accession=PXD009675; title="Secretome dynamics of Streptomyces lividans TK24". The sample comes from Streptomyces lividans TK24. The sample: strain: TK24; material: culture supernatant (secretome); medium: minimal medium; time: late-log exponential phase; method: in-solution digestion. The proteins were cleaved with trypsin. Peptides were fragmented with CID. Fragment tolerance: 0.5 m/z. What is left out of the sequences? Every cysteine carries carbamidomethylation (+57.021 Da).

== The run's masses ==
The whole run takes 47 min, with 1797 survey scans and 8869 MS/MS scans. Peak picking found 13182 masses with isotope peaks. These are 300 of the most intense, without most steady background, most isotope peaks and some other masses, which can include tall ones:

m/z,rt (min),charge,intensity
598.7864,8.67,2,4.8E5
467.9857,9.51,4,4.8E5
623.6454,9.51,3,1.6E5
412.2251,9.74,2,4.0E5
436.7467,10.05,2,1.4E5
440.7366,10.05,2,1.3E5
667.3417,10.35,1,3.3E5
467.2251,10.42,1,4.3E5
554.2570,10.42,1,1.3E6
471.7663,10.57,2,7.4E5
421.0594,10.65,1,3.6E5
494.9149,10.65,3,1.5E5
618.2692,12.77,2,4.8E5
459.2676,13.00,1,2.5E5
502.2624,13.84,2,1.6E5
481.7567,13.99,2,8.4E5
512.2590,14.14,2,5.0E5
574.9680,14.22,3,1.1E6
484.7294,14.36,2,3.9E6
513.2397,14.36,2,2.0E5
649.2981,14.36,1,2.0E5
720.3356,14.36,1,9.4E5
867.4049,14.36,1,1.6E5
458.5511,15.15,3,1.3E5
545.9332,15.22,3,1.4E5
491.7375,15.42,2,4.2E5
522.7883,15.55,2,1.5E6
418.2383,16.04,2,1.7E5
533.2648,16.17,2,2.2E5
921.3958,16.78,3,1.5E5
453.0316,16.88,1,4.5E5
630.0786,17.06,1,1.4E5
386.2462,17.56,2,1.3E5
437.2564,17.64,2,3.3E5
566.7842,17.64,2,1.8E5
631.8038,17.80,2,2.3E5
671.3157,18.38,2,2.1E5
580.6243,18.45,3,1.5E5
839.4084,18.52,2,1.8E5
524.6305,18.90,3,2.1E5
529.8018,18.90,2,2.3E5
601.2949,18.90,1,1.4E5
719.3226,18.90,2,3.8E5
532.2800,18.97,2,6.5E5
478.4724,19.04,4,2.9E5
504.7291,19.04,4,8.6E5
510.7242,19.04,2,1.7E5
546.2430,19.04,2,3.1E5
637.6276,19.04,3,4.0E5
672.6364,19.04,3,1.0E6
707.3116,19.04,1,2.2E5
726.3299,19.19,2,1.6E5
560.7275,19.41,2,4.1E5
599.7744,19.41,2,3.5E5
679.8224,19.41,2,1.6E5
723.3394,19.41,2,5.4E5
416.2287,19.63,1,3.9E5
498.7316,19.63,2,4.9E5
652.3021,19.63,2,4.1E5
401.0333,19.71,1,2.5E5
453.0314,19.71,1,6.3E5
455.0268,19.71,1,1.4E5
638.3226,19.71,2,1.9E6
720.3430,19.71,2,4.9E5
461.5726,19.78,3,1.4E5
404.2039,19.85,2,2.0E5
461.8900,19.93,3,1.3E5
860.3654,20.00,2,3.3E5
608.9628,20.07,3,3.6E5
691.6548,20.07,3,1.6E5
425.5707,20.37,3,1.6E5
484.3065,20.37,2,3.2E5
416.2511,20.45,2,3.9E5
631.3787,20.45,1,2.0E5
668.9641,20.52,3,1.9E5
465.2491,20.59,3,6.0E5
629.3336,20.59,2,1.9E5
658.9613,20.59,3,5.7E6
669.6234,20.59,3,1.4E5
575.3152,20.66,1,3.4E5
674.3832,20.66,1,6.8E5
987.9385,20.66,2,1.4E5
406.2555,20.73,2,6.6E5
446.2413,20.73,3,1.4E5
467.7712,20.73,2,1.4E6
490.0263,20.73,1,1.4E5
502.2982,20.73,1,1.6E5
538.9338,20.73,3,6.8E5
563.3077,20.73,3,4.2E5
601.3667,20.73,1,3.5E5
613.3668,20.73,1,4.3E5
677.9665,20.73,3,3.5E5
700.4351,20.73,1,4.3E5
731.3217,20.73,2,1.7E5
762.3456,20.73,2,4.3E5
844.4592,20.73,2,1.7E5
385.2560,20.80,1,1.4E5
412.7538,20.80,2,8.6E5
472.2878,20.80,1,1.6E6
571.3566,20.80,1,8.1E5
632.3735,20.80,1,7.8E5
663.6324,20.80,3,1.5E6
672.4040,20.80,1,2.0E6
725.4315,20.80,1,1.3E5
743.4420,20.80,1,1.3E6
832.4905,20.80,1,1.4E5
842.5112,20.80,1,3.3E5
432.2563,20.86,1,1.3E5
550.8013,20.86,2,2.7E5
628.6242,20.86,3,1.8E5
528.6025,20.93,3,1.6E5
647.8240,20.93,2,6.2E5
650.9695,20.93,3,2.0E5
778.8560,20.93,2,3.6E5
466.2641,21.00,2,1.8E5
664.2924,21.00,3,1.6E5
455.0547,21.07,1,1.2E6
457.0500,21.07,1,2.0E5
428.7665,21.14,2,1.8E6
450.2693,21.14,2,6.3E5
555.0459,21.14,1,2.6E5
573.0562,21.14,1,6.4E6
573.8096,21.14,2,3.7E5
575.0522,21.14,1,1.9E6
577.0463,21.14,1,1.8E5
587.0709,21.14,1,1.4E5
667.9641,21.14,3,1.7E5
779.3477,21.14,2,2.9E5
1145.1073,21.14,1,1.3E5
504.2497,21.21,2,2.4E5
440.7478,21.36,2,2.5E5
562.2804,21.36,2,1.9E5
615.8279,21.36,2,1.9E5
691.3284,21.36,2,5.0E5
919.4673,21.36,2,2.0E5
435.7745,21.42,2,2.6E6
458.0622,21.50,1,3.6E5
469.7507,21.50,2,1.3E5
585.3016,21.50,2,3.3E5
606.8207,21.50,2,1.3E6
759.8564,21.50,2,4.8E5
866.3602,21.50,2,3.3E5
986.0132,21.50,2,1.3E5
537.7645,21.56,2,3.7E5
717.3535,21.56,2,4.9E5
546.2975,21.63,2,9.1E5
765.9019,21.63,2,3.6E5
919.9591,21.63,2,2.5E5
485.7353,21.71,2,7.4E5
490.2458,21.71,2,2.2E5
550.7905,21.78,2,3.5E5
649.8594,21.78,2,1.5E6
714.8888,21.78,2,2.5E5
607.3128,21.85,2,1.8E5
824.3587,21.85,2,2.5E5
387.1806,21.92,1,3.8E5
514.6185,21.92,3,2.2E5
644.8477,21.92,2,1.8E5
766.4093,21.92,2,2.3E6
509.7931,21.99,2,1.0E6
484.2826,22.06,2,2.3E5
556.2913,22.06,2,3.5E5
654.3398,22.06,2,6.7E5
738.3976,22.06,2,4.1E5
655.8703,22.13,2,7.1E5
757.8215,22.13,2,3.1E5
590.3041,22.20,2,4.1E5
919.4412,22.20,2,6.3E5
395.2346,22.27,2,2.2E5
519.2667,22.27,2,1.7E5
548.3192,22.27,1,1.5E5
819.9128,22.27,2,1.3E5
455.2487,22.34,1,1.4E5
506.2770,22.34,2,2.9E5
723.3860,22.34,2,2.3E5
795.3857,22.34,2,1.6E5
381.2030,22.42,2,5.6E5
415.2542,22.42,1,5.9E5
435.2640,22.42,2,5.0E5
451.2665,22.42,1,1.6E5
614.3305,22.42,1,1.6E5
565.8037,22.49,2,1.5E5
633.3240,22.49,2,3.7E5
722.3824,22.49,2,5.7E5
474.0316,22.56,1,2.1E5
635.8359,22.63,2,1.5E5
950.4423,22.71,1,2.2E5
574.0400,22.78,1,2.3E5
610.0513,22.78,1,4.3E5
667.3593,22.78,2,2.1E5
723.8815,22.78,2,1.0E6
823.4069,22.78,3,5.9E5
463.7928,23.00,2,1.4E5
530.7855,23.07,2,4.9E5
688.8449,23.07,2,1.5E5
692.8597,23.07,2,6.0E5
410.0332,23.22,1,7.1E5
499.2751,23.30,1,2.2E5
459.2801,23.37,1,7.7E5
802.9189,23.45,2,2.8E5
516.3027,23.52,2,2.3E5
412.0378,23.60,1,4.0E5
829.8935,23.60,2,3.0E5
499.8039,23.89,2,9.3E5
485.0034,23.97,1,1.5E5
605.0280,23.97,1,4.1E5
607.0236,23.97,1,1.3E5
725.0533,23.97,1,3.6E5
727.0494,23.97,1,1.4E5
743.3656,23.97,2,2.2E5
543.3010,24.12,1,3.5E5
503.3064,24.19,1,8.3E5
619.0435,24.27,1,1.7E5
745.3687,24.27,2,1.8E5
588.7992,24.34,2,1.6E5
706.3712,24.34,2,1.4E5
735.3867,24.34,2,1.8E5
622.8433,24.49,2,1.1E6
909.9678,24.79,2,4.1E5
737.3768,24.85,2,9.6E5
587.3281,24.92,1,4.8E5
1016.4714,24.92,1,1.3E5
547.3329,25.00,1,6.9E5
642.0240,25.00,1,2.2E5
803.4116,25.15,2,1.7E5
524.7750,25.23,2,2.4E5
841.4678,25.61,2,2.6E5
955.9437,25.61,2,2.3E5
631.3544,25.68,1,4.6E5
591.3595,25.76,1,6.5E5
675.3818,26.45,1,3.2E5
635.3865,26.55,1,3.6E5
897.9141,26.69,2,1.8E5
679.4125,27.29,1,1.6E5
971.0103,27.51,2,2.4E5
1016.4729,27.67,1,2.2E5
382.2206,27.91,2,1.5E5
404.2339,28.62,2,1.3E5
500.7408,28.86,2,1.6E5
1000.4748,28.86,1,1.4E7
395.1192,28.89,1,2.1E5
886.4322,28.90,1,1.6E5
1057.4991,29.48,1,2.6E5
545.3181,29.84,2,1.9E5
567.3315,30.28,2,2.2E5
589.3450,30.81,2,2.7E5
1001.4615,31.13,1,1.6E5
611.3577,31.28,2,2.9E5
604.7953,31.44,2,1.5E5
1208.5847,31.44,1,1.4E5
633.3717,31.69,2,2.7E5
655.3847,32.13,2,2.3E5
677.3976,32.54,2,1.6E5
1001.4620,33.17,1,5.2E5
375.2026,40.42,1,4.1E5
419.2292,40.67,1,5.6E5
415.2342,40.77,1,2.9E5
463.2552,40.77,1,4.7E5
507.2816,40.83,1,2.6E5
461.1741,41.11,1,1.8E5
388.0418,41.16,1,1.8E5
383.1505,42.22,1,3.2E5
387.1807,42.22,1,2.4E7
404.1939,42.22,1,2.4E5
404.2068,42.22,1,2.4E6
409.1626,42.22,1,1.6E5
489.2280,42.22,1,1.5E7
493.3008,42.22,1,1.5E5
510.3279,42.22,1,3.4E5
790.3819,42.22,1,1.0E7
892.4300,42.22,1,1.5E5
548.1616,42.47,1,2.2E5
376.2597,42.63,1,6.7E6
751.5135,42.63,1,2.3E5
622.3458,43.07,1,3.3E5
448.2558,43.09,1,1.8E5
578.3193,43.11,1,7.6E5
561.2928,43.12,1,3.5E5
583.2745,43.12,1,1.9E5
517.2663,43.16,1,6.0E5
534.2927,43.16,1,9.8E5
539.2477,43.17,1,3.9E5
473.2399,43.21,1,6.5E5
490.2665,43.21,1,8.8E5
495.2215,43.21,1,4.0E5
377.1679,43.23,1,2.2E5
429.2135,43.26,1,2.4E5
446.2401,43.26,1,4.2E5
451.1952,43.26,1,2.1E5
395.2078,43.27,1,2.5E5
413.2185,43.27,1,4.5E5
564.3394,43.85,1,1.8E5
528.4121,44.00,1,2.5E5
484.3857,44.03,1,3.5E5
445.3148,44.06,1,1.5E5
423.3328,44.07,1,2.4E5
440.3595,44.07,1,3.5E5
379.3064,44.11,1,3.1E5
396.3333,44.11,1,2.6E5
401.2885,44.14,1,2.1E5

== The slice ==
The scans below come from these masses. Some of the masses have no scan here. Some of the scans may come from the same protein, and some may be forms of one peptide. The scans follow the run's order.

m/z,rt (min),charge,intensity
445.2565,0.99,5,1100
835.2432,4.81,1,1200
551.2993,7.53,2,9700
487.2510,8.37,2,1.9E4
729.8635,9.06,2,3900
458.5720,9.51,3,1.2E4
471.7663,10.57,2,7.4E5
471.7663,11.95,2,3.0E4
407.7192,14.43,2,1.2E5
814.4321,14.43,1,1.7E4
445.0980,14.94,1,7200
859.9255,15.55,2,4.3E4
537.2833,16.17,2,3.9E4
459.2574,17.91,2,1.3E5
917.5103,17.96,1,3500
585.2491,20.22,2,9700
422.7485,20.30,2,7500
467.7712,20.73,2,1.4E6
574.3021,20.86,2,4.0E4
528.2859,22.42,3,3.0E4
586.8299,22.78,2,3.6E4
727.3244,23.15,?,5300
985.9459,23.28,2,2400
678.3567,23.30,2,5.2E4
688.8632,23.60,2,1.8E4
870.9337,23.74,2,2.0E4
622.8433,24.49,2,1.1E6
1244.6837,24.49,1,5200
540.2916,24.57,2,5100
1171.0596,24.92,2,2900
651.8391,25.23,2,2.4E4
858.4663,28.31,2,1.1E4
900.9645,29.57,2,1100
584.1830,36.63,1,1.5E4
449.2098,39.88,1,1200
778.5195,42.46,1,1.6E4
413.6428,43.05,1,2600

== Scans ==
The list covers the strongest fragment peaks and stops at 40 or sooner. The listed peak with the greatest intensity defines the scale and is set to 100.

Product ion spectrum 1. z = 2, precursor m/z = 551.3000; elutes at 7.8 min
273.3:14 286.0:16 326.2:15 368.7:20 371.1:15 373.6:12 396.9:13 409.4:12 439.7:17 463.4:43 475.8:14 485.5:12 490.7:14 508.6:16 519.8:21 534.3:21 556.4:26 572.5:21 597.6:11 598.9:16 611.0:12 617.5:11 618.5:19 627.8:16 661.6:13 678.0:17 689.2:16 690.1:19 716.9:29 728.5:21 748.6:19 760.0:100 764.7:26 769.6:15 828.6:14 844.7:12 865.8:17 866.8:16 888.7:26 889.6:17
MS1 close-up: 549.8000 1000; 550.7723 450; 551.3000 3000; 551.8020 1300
Possible peptides:
* AAAEAAAAAEKK: good
Peaks accounted for:
485.5  b6
556.4  b7
617.5  y6
888.7  y9
889.6  y9 iso1

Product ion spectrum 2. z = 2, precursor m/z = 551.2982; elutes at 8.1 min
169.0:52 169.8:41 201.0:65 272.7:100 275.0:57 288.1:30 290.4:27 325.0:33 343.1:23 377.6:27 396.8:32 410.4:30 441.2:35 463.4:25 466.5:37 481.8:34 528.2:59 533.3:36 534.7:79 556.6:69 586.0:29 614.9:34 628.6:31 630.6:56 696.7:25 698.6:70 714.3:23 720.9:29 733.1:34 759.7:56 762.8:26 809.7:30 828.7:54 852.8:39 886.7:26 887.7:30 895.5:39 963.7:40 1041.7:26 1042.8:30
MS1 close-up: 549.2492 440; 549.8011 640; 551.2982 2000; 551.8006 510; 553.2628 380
Possible peptides:
* AAAEAAAAAEKK: good
Peaks accounted for:
343.1  b4
556.6  b7
698.6  b9
759.7  y8

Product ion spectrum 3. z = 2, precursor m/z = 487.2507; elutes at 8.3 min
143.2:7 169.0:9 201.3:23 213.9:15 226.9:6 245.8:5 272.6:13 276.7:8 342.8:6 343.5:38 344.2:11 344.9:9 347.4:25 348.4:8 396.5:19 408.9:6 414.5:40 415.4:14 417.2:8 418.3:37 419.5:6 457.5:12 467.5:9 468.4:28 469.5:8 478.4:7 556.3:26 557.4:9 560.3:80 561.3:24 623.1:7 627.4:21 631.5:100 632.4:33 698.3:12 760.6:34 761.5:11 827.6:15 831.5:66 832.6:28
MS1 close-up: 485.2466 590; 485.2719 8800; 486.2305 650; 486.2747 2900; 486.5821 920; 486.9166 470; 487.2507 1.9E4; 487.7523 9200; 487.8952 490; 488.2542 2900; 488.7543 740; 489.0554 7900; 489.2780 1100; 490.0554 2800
Relative to scan 2, this peptide measures about 128.09 Da lighter. Recurring here: scan 2's b4, b7 and b9. Shifted by that mass: that scan's y8 to 631.5 (y7 here).
Possible peptides:
* AAAEAAAAAEK: firm
Peaks accounted for:
143.2  b2
343.5  b4
347.4  y3
414.5  b5
415.4  b5 iso1
418.3  y4
419.5  y4 iso1
478.4  parent-H2O++
556.3  b7
557.4  b7 iso1
560.3  y6
561.3  y6 iso1
627.4  b8
631.5  y7
632.4  y7 iso1
698.3  b9
760.6  y8
761.5  y8 iso1
827.6  b10
831.5  y9
832.6  y9 iso1

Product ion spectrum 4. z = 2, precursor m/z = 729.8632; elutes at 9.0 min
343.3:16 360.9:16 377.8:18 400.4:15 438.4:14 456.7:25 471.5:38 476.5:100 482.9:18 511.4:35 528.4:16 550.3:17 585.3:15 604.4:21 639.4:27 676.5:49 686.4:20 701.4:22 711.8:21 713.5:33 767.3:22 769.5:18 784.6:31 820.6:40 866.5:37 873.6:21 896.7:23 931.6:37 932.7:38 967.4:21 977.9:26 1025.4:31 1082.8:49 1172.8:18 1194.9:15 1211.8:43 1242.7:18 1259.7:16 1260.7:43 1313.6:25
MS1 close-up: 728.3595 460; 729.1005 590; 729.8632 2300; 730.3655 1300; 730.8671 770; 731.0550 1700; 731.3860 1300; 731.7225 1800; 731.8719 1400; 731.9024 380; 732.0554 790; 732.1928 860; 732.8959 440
Possible peptides:
* AQAEQQQAQVETK: firm
Peaks accounted for:
400.4  b4
476.5  y4
511.4  b5-NH3
528.4  b5
604.4  y5
639.4  b6-NH3
784.6  b7
931.6  y8
1082.8  b10
1194.9  b11-NH3
1211.8  b11
1259.7  y11

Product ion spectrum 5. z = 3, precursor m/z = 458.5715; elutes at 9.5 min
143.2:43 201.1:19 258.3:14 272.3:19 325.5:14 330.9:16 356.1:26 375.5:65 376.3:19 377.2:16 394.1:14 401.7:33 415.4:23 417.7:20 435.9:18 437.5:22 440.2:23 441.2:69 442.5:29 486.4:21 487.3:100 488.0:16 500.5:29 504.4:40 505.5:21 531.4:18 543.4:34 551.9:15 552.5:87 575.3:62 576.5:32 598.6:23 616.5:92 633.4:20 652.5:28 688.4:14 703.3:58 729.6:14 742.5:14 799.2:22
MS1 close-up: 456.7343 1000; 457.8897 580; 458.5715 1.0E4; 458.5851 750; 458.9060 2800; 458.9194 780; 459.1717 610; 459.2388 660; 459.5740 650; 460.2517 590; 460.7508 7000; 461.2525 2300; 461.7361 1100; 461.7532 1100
Possible peptides:
* AAEEAAKKAEAER: firm
Peaks accounted for:
143.2  b2
272.3  b3 or b6++
325.5  y9+++
375.5  y3
376.3  y3 iso1
435.9  b9++
486.4  y4-H2O
487.3  y9++
500.5  b10++
504.4  y4
543.4  b6
551.9  y10++
575.3  y5
576.5  y5 iso1
616.5  y11++
703.3  y6

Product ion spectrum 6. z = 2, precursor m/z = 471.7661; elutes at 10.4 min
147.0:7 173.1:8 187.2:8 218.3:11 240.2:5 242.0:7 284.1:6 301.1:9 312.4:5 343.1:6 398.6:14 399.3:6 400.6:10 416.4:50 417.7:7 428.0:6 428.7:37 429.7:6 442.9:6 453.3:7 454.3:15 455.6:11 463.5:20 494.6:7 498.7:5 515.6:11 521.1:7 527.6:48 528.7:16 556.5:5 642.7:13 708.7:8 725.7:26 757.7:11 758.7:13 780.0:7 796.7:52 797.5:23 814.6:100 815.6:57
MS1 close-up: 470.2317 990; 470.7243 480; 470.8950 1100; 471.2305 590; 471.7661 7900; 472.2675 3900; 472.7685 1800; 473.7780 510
Possible peptides:
* KGDDVPLAK: firm
Peaks accounted for:
218.3  y2
416.4  b4
428.7  y4
429.7  y4 iso1
515.6  b5
527.6  y5
528.7  y5 iso1
642.7  y6
708.7  b7-NH3
725.7  b7
757.7  y7
796.7  b8
797.5  b8 iso1
814.6  y8
815.6  y8 iso1

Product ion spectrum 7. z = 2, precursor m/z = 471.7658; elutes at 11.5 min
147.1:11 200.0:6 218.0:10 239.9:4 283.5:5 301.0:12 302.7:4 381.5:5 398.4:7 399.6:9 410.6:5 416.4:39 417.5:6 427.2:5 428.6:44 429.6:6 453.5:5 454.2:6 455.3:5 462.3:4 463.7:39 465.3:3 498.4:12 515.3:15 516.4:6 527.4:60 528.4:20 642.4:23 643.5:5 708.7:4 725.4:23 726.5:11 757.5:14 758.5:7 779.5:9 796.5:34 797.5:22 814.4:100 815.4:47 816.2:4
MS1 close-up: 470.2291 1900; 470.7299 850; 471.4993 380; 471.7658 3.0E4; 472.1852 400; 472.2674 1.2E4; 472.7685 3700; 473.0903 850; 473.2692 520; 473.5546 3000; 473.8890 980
The same precursor as scan 6. Shared peaks include scan 6's b5, b7, b8, y2, y5, y6, y7 and y8.
Possible peptides:
* KGDDVPLAK: firm
Peaks accounted for:
147.1  y1
218.0  y2
301.0  b3
416.4  b4
417.5  b4 iso1
463.7  parent-NH3++
515.3  b5
516.4  b5 iso1
527.4  y5
528.4  y5 iso1
642.4  y6
643.5  y6 iso1
725.4  b7
726.5  b7 iso1
757.5  y7
758.5  y7 iso1
779.5  b8-NH3
796.5  b8
814.4  y8
815.4  y8 iso1

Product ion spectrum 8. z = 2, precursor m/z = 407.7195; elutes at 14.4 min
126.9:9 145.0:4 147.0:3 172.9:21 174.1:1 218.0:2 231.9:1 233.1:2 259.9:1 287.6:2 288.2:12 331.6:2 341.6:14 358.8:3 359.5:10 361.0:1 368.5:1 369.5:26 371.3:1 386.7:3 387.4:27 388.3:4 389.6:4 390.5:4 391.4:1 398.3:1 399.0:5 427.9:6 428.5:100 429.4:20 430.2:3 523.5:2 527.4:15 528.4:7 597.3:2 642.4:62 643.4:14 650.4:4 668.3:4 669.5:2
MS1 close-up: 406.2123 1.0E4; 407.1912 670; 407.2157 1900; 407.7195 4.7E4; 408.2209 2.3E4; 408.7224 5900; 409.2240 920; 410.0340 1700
Compared with scan 7, this peptide measures about 128.09 Da lighter. Shared peaks include that scan's y1, y5 and y6. Shifted by that mass: scan 7's b3 to 172.9 (b2 here), b4 to 288.2 (b3 here), b8 to 668.3 (b7 here).
Possible peptides:
* GDDVPLAK: firm
Peaks accounted for:
145.0  a2
147.0  y1
172.9  b2
288.2  b3
428.5  y4
429.4  y4 iso1
527.4  y5
528.4  y5 iso1
642.4  y6
643.4  y6 iso1
650.4  b7-H2O
668.3  b7

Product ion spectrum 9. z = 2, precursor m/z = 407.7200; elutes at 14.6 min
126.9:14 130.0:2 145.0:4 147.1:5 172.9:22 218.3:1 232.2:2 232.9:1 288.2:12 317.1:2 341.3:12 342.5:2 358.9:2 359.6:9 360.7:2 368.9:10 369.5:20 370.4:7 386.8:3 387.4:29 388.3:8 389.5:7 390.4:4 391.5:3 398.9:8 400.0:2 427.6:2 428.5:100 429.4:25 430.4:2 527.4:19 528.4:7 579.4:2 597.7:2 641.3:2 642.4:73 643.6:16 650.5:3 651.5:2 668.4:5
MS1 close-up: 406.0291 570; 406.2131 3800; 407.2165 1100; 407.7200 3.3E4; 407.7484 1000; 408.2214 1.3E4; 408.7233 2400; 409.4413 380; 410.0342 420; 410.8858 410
The same precursor as scan 8 and at about the same time. Recurring here: scan 8's b2, b3, b7, y1, y4, y5 and y6.
Possible peptides:
* GDDVPLAK: firm
Peaks accounted for:
145.0  a2
147.1  y1
172.9  b2
288.2  b3
387.4  b4
388.3  b4 iso1
398.9  parent-H2O++
428.5  y4
429.4  y4 iso1
527.4  y5
528.4  y5 iso1
579.4  b6-H2O
642.4  y6
643.6  y6 iso1
650.5  b7-H2O
651.5  b7-H2O iso1
668.4  b7

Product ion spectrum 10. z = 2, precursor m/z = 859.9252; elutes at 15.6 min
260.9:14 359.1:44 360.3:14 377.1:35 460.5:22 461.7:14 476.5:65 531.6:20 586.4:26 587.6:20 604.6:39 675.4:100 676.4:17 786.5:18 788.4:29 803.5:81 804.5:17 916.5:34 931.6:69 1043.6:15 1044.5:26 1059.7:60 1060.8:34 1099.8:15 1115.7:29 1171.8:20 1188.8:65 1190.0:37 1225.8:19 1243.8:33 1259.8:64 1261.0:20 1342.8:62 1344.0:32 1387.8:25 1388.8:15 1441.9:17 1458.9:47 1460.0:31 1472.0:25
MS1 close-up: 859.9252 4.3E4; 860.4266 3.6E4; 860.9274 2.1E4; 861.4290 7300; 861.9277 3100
Against scan 4, the neutral mass is about 260.12 Da heavier. Shared peaks include that scan's y4, y5, y8 and y11. Moved by the same mass: scan 4's b5 to 788.4 (b7 here), b7 to 1044.5 (b9 here), b10 to 1342.8 (b12 here), b11 to 1472.0 (b13 here).
Possible peptides:
* IM(ox)AQAEQQQAQVETK: firm
Peaks accounted for:
460.5  b4
476.5  y4
604.6  y5
675.4  y6
676.4  y6 iso1
786.5  y7-NH3
788.4  b7
803.5  y7
804.5  y7 iso1
916.5  b8
931.6  y8
1044.5  b9
1059.7  y9
1060.8  y9 iso1
1115.7  b10
1171.8  y10-NH3
1188.8  y10
1190.0  y10 iso1
1225.8  b11-H2O
1243.8  b11
1259.8  y11
1261.0  y11 iso1
1342.8  b12
1344.0  b12 iso1
1387.8  y12
1388.8  y12 iso1
1441.9  y13-NH3
1458.9  y13
1460.0  y13 iso1
1472.0  b13

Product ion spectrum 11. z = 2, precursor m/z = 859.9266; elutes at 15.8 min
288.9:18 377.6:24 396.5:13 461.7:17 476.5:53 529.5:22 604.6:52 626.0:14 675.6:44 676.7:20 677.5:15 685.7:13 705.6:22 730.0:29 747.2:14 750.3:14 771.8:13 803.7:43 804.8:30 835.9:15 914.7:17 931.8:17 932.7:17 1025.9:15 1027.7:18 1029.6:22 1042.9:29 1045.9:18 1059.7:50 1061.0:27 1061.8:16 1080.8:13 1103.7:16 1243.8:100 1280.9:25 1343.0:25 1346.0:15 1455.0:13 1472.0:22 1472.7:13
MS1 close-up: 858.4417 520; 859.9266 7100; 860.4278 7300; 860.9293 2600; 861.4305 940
Same precursor as scan 10 and at about the same time. The peaks in common include that scan's b12, b13, y4, y5, y6, y7, y8 and y9.
Possible peptides:
* IM(ox)AQAEQQQAQVETK: firm
Peaks accounted for:
377.6  y3
476.5  y4
604.6  y5
675.6  y6
676.7  y6 iso1
685.7  y12-H2O++
803.7  y7
914.7  y8-NH3
931.8  y8
1027.7  b9-NH3
1042.9  y9-NH3
1059.7  y9
1243.8  b11
1343.0  b12
1472.0  b13

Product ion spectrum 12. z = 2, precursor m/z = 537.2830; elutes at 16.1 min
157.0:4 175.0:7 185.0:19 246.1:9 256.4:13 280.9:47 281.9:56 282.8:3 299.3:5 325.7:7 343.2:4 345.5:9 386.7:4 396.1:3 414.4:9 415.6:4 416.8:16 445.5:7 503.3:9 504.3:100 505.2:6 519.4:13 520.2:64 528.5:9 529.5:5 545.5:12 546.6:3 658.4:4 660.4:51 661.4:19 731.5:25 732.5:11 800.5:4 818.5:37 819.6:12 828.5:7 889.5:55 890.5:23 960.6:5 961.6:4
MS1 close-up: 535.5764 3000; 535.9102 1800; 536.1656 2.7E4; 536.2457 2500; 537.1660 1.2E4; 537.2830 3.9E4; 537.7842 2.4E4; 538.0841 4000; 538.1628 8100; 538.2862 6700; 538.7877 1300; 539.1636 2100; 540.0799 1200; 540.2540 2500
Possible peptides:
* LAASADEAVAR: firm
Peaks accounted for:
175.0  y1
185.0  b2
246.1  y2
256.4  b3
343.2  b4
345.5  y3
414.4  b5
445.5  y9++
528.5  parent-H2O++
545.5  y5
546.6  y5 iso1
658.4  b7
660.4  y6
661.4  y6 iso1
731.5  y7
732.5  y7 iso1
818.5  y8
819.6  y8 iso1
828.5  b9
889.5  y9
890.5  y9 iso1
960.6  y10
961.6  y10 iso1

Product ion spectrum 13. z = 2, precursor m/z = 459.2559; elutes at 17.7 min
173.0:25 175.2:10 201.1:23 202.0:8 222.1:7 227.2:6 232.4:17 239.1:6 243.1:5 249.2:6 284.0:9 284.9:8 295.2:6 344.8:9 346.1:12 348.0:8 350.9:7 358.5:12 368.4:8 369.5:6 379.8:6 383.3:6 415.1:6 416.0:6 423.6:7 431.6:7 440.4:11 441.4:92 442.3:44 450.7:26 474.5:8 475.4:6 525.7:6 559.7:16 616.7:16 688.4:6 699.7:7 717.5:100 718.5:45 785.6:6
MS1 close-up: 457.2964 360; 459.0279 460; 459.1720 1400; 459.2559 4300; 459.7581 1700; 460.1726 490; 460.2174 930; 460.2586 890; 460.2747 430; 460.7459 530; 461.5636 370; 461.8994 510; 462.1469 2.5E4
Possible peptides:
* VTTGDVIGR: firm
Peaks accounted for:
175.2  y1
201.1  b2
232.4  y2
450.7  parent-H2O++
474.5  b5
616.7  y6
717.5  y7
718.5  y7 iso1

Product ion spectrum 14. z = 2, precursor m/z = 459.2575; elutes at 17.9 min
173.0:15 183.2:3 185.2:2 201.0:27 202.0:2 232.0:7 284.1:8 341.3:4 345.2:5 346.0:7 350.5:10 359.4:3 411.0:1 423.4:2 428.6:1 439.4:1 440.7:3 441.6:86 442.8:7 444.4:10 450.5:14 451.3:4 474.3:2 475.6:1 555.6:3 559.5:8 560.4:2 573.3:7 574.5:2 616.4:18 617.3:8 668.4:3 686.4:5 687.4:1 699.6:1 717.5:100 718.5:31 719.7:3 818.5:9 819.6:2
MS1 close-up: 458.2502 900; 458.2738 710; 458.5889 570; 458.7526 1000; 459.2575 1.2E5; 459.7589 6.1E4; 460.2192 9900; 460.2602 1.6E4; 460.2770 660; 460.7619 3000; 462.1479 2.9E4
Same precursor as scan 13 and at about the same time. The peaks in common include scan 13's b2, b5, y2, y6 and y7.
Possible peptides:
* VTTGDVIGR: firm
Peaks accounted for:
173.0  a2
183.2  b2-H2O
201.0  b2
232.0  y2
284.1  b3-H2O
341.3  b4-H2O
345.2  y3
350.5  y7-H2O++
444.4  y4
450.5  parent-H2O++
474.3  b5
559.5  y5
560.4  y5 iso1
573.3  b6
574.5  b6 iso1
616.4  y6
617.3  y6 iso1
668.4  b7-H2O
686.4  b7
687.4  b7 iso1
717.5  y7
718.5  y7 iso1
818.5  y8
819.6  y8 iso1

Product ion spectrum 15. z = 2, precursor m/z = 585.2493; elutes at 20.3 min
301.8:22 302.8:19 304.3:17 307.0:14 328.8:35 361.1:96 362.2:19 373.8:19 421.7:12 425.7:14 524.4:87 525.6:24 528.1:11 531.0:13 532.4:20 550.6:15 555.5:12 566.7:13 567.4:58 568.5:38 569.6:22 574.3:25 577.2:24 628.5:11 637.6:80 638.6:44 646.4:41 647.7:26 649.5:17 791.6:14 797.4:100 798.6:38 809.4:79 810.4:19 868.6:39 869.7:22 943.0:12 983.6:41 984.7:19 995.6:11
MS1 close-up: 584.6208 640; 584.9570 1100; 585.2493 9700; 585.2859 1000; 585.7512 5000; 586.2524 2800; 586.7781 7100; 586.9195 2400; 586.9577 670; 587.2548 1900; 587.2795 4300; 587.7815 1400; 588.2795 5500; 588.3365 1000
Possible peptides:
* DADACLYGER: firm
Peaks accounted for:
304.3  y2
361.1  y3
362.2  y3 iso1
524.4  y4
528.1  y9++
637.6  y5
638.6  y5 iso1
646.4  b6
797.4  y6
798.6  y6 iso1
809.4  b7
810.4  b7 iso1
868.6  y7
869.7  y7 iso1
983.6  y8
984.7  y8 iso1
995.6  b9

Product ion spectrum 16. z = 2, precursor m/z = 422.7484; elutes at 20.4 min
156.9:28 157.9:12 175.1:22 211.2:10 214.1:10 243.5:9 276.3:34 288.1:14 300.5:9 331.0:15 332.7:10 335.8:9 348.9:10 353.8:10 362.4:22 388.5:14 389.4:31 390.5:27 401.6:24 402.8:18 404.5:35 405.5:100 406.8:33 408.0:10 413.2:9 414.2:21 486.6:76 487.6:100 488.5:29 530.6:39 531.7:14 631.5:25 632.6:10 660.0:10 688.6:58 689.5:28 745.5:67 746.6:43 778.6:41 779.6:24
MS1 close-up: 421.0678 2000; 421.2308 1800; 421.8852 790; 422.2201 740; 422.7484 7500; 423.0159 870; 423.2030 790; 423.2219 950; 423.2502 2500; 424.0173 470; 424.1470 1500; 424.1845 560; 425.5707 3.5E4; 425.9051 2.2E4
Possible peptides:
* VGGTELLR: firm
Peaks accounted for:
175.1  y1
214.1  b3
288.1  y2
530.6  y4
531.7  y4 iso1
631.5  y5
632.6  y5 iso1
688.6  y6
689.5  y6 iso1
745.5  y7

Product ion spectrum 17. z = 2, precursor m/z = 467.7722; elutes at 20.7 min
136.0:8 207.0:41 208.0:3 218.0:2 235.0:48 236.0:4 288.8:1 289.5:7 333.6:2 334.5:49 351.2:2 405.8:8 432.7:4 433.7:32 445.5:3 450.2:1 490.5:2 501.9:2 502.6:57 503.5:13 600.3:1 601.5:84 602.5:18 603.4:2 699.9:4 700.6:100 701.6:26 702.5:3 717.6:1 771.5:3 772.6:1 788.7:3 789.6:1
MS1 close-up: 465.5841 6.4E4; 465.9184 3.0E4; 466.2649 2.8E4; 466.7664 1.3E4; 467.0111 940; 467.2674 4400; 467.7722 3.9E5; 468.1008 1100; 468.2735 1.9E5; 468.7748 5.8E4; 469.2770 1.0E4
Possible peptides:
* AYVVGNIAK: firm
Peaks accounted for:
136.0  Y immonium
334.5  b3
351.2  y7++
432.7  y8++
445.5  y4
490.5  b5
502.6  y5
503.5  y5 iso1
601.5  y6
602.5  y6 iso1
700.6  y7
701.6  y7 iso1
717.6  b7
771.5  b8-NH3
772.6  b8-NH3 iso1
788.7  b8
789.6  b8 iso1

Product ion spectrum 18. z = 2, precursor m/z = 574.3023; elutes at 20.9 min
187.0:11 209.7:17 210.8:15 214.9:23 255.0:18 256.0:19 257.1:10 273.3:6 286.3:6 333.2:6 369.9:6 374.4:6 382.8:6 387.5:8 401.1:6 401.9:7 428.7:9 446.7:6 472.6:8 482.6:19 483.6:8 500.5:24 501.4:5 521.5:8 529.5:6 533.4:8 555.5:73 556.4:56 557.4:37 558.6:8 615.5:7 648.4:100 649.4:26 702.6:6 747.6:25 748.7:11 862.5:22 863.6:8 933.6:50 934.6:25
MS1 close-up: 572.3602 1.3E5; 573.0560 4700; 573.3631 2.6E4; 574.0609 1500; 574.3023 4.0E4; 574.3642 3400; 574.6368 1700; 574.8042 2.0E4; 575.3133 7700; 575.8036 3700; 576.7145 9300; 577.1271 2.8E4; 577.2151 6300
Possible peptides:
* LTADVN(deam)SLGTR: firm
Peaks accounted for:
286.3  b3
333.2  y3
374.4  y7++
533.4  y5
615.5  b6
648.4  y6
649.4  y6 iso1
702.6  b7
747.6  y7
748.7  y7 iso1
862.5  y8
863.6  y8 iso1
933.6  y9
934.6  y9 iso1

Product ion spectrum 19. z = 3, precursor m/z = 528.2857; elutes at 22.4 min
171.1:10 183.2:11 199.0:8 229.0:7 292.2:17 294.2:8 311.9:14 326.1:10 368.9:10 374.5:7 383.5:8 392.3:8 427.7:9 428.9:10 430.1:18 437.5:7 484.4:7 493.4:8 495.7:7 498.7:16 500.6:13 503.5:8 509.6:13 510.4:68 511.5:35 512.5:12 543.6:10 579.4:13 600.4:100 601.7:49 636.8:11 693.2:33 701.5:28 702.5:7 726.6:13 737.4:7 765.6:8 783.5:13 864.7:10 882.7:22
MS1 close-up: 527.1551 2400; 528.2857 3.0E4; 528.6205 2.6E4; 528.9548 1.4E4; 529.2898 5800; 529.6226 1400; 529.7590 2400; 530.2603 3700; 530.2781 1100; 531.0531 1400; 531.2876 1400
Possible peptides:
* TPIDAIDGVTPEKAR: firm
Peaks accounted for:
294.2  b3-H2O
374.5  y3
383.5  b8-H2O++
503.5  y4
543.6  y10++
600.4  y5
636.8  y12++
693.2  y13++
701.5  y6
702.5  y6 iso1
726.6  b7
765.6  b8-H2O
783.5  b8
864.7  b9-H2O
882.7  b9

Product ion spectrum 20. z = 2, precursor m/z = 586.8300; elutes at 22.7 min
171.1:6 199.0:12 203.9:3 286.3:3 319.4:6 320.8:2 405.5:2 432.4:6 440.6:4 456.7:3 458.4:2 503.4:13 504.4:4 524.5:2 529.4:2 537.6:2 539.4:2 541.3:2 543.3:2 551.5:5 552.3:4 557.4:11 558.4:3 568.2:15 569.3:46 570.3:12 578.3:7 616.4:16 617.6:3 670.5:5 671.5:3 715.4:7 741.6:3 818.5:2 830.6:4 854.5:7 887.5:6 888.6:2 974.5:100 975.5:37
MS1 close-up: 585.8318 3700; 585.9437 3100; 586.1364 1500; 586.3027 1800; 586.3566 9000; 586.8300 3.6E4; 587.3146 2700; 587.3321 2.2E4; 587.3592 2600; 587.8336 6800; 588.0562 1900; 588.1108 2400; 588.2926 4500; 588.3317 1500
Possible peptides:
* VVSGDVIALDGK: firm
Peaks accounted for:
171.1  a2
199.0  b2
286.3  b3
319.4  y3
432.4  y4
458.4  b5
503.4  y5
504.4  y5 iso1
539.4  b6-H2O
557.4  b6
558.4  b6 iso1
616.4  y6
617.6  y6 iso1
670.5  b7
671.5  b7 iso1
715.4  y7
741.6  b8
830.6  y8
854.5  b9
887.5  y9
888.6  y9 iso1
974.5  y10
975.5  y10 iso1

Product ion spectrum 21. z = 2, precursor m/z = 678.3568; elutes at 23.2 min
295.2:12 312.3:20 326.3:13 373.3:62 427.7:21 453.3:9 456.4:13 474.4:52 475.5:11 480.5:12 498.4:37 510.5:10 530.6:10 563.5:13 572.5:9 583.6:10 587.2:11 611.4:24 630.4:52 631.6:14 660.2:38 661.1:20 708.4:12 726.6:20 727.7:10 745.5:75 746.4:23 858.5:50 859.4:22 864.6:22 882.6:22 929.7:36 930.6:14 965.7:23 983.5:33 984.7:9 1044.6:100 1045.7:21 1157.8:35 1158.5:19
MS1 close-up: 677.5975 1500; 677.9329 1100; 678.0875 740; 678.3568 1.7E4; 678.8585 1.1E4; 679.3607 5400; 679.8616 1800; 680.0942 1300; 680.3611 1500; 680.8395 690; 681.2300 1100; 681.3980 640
Relative to scan 19, this peptide measures about 227.14 Da lighter. Recurring here: scan 19's b7 and b9. Moved by the same mass: that scan's y5 to 373.3 (y3 here), y6 to 474.4 (y4 here).
Possible peptides:
* TPIDAIDGVTPEK: firm
Peaks accounted for:
312.3  b3
373.3  y3
456.4  y4-H2O or y9-H2O++
474.4  y4
475.5  y4 iso1
480.5  b5-H2O
498.4  b5
611.4  b6
630.4  y6
708.4  b7-H2O
726.6  b7
727.7  b7 iso1
745.5  y7
746.4  y7 iso1
858.5  y8
859.4  y8 iso1
864.6  b9-H2O
882.6  b9
929.7  y9
930.6  y9 iso1
965.7  b10-H2O
983.5  b10
1044.6  y10
1045.7  y10 iso1
1157.8  y11

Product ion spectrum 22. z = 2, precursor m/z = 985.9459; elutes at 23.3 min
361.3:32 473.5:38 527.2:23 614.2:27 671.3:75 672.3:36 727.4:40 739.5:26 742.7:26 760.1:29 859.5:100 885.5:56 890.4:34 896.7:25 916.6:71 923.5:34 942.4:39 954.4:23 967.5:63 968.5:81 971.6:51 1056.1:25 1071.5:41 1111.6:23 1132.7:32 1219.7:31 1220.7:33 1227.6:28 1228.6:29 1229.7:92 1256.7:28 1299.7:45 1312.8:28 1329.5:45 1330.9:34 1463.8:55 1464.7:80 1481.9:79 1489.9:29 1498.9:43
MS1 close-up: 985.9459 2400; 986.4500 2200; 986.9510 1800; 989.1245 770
Possible peptides:
* SSESVFDSDTGLDGTPQTK: good
Peaks accounted for:
473.5  y4
859.5  y8
916.6  y9
954.4  b9
1132.7  y11
1219.7  y12
1312.8  a13
1481.9  y14
1498.9  b15

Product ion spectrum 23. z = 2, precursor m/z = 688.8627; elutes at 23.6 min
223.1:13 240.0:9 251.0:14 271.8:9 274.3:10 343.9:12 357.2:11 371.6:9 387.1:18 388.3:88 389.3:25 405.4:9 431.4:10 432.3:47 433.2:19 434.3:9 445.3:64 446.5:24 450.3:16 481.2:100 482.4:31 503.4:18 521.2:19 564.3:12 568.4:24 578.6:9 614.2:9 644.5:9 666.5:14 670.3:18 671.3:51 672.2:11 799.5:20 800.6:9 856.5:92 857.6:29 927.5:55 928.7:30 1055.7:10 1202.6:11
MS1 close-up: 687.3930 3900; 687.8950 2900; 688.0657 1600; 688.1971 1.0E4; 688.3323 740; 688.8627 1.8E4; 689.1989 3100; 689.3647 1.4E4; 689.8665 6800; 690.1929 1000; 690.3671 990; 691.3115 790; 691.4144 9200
Possible peptides:
* SYAGAAGDPLTVVR: firm
Peaks accounted for:
223.1  a2
251.0  b2
274.3  y2
432.3  b5-H2O
433.2  b5-H2O iso1
450.3  b5
503.4  b6-H2O
521.2  b6
564.3  y12++
666.5  y6-H2O
799.5  y7
800.6  y7 iso1
856.5  y8
857.6  y8 iso1
927.5  y9
928.7  y9 iso1
1055.7  y11
1202.6  b13

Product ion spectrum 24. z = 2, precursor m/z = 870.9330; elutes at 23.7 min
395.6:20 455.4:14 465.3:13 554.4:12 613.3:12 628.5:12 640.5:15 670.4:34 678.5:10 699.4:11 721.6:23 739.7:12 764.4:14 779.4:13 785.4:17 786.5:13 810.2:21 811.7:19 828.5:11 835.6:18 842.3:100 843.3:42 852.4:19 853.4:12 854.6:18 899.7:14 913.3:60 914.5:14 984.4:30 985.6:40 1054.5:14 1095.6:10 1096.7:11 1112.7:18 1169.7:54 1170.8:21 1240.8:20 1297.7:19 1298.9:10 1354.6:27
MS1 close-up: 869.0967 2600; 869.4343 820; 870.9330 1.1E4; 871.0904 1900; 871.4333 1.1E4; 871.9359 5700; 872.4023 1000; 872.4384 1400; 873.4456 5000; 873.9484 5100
Possible peptides:
* VTVSGGAGQAAGN(deam)GAFTFK: firm
Peaks accounted for:
554.4  b7-H2O
613.3  y5
670.4  y6
721.6  y16++
785.4  y7
828.5  b10
842.3  y8
843.3  y8 iso1
899.7  b11
913.3  y9
914.5  y9 iso1
984.4  y10
1054.5  b13-NH3
1095.6  y11-NH3
1112.7  y11
1169.7  y12
1170.8  y12 iso1
1240.8  y13
1297.7  y14
1298.9  y14 iso1
1354.6  y15

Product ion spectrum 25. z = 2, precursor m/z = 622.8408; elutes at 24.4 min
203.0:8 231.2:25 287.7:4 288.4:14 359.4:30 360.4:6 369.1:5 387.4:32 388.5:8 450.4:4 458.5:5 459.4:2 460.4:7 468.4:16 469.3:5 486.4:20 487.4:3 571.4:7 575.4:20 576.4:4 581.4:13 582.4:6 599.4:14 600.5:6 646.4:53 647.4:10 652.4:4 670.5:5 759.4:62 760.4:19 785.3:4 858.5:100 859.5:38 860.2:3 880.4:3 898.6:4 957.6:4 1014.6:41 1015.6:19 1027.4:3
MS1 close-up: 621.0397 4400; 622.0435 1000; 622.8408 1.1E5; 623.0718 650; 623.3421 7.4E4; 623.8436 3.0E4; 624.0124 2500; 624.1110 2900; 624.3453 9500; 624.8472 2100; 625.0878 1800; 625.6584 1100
Possible peptides:
* TEGVVLADLEAK: firm
Peaks accounted for:
231.2  b2
288.4  b3
359.4  a4
369.1  b4-H2O
387.4  b4
388.5  b4 iso1
458.5  a5
460.4  y4
468.4  b5-H2O
469.3  b5-H2O iso1
486.4  b5
487.4  b5 iso1
571.4  a6
575.4  y5
576.4  y5 iso1
581.4  b6-H2O
582.4  b6-H2O iso1
599.4  b6
600.5  b6 iso1
646.4  y6
647.4  y6 iso1
652.4  b7-H2O
670.5  b7
759.4  y7
760.4  y7 iso1
785.3  b8
858.5  y8
859.5  y8 iso1
880.4  b9-H2O
898.6  b9
957.6  y9
1014.6  y10
1015.6  y10 iso1
1027.4  b10

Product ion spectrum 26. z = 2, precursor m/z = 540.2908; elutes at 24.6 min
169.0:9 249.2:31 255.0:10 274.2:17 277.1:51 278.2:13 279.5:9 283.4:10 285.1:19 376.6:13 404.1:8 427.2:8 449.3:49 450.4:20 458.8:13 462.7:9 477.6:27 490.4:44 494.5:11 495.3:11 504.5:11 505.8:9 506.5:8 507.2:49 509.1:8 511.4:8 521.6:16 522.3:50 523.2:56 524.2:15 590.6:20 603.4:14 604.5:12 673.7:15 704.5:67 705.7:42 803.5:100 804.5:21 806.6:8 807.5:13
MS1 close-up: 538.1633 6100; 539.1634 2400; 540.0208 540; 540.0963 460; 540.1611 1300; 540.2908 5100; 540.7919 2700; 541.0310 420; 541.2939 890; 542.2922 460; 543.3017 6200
Possible peptides:
* FEVTLTDVR: firm
Peaks accounted for:
249.2  a2
274.2  y2
277.1  b2
490.4  y4
590.6  b5
603.4  y5
704.5  y6
803.5  y7
804.5  y7 iso1
806.6  b7

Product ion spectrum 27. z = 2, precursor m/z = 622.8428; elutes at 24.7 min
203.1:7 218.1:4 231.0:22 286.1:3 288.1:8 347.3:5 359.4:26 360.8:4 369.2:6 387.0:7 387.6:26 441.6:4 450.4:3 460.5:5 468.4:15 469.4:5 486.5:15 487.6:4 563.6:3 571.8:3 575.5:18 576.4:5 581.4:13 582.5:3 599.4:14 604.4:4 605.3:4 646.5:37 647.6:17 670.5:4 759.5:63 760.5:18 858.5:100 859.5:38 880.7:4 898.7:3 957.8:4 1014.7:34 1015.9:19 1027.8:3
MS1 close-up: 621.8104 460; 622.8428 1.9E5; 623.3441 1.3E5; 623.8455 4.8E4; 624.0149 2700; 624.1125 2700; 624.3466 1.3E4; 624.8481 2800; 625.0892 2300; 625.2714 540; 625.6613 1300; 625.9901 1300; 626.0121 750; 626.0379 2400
The same precursor as scan 25 and at about the same time. Shared peaks include that scan's b10, y4, y5, y6, y7, y8, y9 and y10.
Possible peptides:
* TEGVVLADLEAK: firm
Peaks accounted for:
203.1  a2
218.1  y2
231.0  b2
288.1  b3
347.3  y3
359.4  a4
369.2  b4-H2O
460.5  y4
468.4  b5-H2O
469.4  b5-H2O iso1
486.5  b5
487.6  b5 iso1
575.5  y5
576.4  y5 iso1
581.4  b6-H2O
582.5  b6-H2O iso1
599.4  b6
646.5  y6
647.6  y6 iso1
670.5  b7
759.5  y7
760.5  y7 iso1
858.5  y8
859.5  y8 iso1
880.7  b9-H2O
898.7  b9
957.8  y9
1014.7  y10
1015.9  y10 iso1
1027.8  b10

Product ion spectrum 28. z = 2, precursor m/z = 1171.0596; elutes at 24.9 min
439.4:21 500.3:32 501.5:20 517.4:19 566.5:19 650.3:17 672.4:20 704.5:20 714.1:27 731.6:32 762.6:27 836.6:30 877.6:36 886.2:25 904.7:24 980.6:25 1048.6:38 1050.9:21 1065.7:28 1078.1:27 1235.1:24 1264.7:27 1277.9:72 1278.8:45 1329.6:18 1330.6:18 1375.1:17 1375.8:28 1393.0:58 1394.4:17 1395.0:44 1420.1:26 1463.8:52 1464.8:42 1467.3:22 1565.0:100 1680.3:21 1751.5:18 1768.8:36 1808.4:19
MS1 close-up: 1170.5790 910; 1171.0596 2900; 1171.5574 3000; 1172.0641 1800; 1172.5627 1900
Possible peptides:
* FDSGAGEITADVTTVDTSGATPTK: good
Peaks accounted for:
517.4  y5 or b6-H2O
762.6  y8
877.6  y9
1264.7  b13
1277.9  y13
1278.8  y13 iso1
1375.8  y14-NH3
1393.0  y14
1463.8  y15
1565.0  y16

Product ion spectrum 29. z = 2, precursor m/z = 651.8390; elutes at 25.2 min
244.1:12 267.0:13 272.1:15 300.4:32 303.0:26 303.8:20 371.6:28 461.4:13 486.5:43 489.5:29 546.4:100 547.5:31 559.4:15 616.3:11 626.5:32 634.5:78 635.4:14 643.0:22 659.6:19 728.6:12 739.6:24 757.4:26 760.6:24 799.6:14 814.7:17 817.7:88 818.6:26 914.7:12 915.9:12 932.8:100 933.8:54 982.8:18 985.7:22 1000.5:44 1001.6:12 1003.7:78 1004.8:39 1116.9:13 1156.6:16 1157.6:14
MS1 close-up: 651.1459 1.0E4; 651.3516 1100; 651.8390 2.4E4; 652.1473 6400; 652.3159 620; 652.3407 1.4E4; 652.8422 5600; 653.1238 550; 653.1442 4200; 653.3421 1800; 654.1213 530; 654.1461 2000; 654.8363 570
Possible peptides:
* GEIADGTLGWGVK: firm
Peaks accounted for:
300.4  b3
371.6  b4
486.5  b5
489.5  y4
546.4  y5
547.5  y5 iso1
626.5  b7-H2O
643.0  parent-H2O++
659.6  y6
739.6  b8-H2O
757.4  b8
760.6  y7
799.6  y8-H2O
814.7  b9
817.7  y8
818.6  y8 iso1
914.7  y9-H2O
932.8  y9
933.8  y9 iso1
982.8  b10-H2O
985.7  y10-H2O
1000.5  b10
1001.6  b10 iso1
1003.7  y10
1004.8  y10 iso1
1116.9  y11
1156.6  b12
1157.6  b12 iso1

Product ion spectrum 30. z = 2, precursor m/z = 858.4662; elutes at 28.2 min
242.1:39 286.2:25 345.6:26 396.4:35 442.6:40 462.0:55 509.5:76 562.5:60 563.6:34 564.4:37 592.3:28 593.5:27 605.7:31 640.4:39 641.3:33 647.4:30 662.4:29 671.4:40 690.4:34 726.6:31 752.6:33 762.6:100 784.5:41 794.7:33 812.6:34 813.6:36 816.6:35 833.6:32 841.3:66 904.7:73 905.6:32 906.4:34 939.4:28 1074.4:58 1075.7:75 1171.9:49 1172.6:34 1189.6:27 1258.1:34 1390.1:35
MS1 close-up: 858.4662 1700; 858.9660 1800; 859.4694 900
Possible peptides:
* NVITVDGIAATVTDAGAK: good
Peaks accounted for:
509.5  y11++ or b5-H2O
562.5  y6
762.6  y8
794.7  b8-H2O
812.6  b8
833.6  y9
904.7  y10
905.6  y10 iso1

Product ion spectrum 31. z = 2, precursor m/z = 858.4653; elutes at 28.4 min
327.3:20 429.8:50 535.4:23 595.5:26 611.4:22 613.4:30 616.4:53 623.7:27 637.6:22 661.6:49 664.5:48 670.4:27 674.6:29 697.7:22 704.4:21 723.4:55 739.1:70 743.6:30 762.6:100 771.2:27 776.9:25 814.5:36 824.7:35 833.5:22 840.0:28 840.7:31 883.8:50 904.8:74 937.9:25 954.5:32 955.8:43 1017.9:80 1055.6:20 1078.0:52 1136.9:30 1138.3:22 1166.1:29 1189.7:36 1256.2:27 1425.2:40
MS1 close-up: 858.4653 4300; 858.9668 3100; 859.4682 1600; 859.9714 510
The same precursor as scan 30 and at about the same time. Shared peaks include scan 30's y8, y9 and y10.
Possible peptides:
* NVITVDGIAATVTDAGAK: good
Peaks accounted for:
327.3  b3
595.5  y13++
661.6  y7
762.6  y8
833.5  y9
883.8  b9
904.8  y10
937.9  b10-NH3
954.5  b10
1017.9  y11
1055.6  b11
1136.9  b12-H2O
1189.7  y13

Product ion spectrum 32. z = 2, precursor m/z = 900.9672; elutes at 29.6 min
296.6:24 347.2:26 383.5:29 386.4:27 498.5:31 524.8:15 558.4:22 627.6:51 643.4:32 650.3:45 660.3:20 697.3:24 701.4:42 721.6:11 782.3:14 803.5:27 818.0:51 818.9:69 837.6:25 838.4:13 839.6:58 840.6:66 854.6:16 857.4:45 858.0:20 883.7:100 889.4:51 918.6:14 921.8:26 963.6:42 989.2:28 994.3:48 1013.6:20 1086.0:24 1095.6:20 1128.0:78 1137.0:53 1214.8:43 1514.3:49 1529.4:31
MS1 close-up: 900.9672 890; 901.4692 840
Possible peptides: no peptide assigned

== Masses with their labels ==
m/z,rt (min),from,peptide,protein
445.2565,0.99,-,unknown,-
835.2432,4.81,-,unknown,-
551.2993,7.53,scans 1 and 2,AAAEAAAAAEKK,Peptidase (A0ABM5R2R7)
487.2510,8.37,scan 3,AAAEAAAAAEK,Peptidase (A0ABM5R2R7)
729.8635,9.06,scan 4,AQAEQQQAQVETK,Peptidase (A0ABM5R2R7)
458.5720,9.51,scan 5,AAEEAAKKAEAER,Peptidase (A0ABM5R2R7)
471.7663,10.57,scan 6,KGDDVPLAK,Htaa domain-containing protein (A0ABM5R7F8)
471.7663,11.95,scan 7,KGDDVPLAK,Htaa domain-containing protein (A0ABM5R7F8)
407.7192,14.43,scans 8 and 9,GDDVPLAK,Htaa domain-containing protein (A0ABM5R7F8)
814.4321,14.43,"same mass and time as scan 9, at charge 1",GDDVPLAK,Htaa domain-containing protein (A0ABM5R7F8)
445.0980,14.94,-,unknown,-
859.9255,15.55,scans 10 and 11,IM(ox)AQAEQQQAQVETK,Peptidase (A0ABM5R2R7)
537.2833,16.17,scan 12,LAASADEAVAR,sucC1
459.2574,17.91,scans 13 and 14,VTTGDVIGR,Peptidase (A0ABM5R2R7)
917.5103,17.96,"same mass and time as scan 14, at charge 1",VTTGDVIGR,Peptidase (A0ABM5R2R7)
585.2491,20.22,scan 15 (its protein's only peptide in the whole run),DADACLYGER,ATP/GTP-binding protein (A0ABM5R430) (rests on one peptide)
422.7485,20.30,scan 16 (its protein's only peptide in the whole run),VGGTELLR,Aldose 1-epimerase (A0ABM5R426) (rests on one peptide)
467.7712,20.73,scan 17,AYVVGNIAK,Htaa domain-containing protein (A0ABM5R7F8)
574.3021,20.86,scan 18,LTADVN(deam)SLGTR,Htaa domain-containing protein (A0ABM5R7F8)
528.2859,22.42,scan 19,TPIDAIDGVTPEKAR,sucC1
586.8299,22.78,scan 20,VVSGDVIALDGK,sucC1
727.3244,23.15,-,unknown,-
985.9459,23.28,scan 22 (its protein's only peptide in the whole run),SSESVFDSDTGLDGTPQTK,DUF4352 domain-containing protein (A0ABN4DMU6) (rests on one peptide)
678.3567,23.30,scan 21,TPIDAIDGVTPEK,sucC1
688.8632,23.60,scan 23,SYAGAAGDPLTVVR,Htaa domain-containing protein (A0ABM5R7F8)
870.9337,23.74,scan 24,VTVSGGAGQAAGN(deam)GAFTFK,Htaa domain-containing protein (A0ABM5R7F8)
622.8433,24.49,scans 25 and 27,TEGVVLADLEAK,Htaa domain-containing protein (A0ABM5R7F8)
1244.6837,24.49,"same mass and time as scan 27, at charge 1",TEGVVLADLEAK,Htaa domain-containing protein (A0ABM5R7F8)
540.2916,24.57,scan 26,FEVTLTDVR,Htaa domain-containing protein (A0ABM5R7F8)
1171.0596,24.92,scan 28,FDSGAGEITADVTTVDTSGATPTK,Htaa domain-containing protein (A0ABM5R7F8)
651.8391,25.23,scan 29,GEIADGTLGWGVK,Htaa domain-containing protein (A0ABM5R7F8)
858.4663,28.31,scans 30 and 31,NVITVDGIAATVTDAGAK,Htaa domain-containing protein (A0ABM5R7F8)
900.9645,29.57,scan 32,unknown,-
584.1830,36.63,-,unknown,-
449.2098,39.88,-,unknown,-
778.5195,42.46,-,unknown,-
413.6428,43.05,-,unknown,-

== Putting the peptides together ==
- Scans 1, 2, 3, 4, 5, 10, 11, 13 and 14: 6 peptides of Peptidase (SLIV_17860, A0ABM5R2R7). These scans cover residues 148-174, 197-209 and 302-310 of its 347 residues.
- Scans 6, 7, 8, 9, 17, 18, 23, 24, 25, 26, 27, 28, 29, 30 and 31: 11 peptides of Htaa domain-containing protein (SLIV_26370, A0ABM5R7F8). These scans cover residues 113-154, 180-193, 270-282, 287-295, 298-316, 368-390 and 399-416 of its 536 residues.
- Scans 12, 19, 20 and 21: 4 peptides of Succinate--CoA ligase [ADP-forming] subunit beta (sucC1, A0ABM5R129). These scans cover residues 61-71, 140-154 and 197-208 of its 394 residues.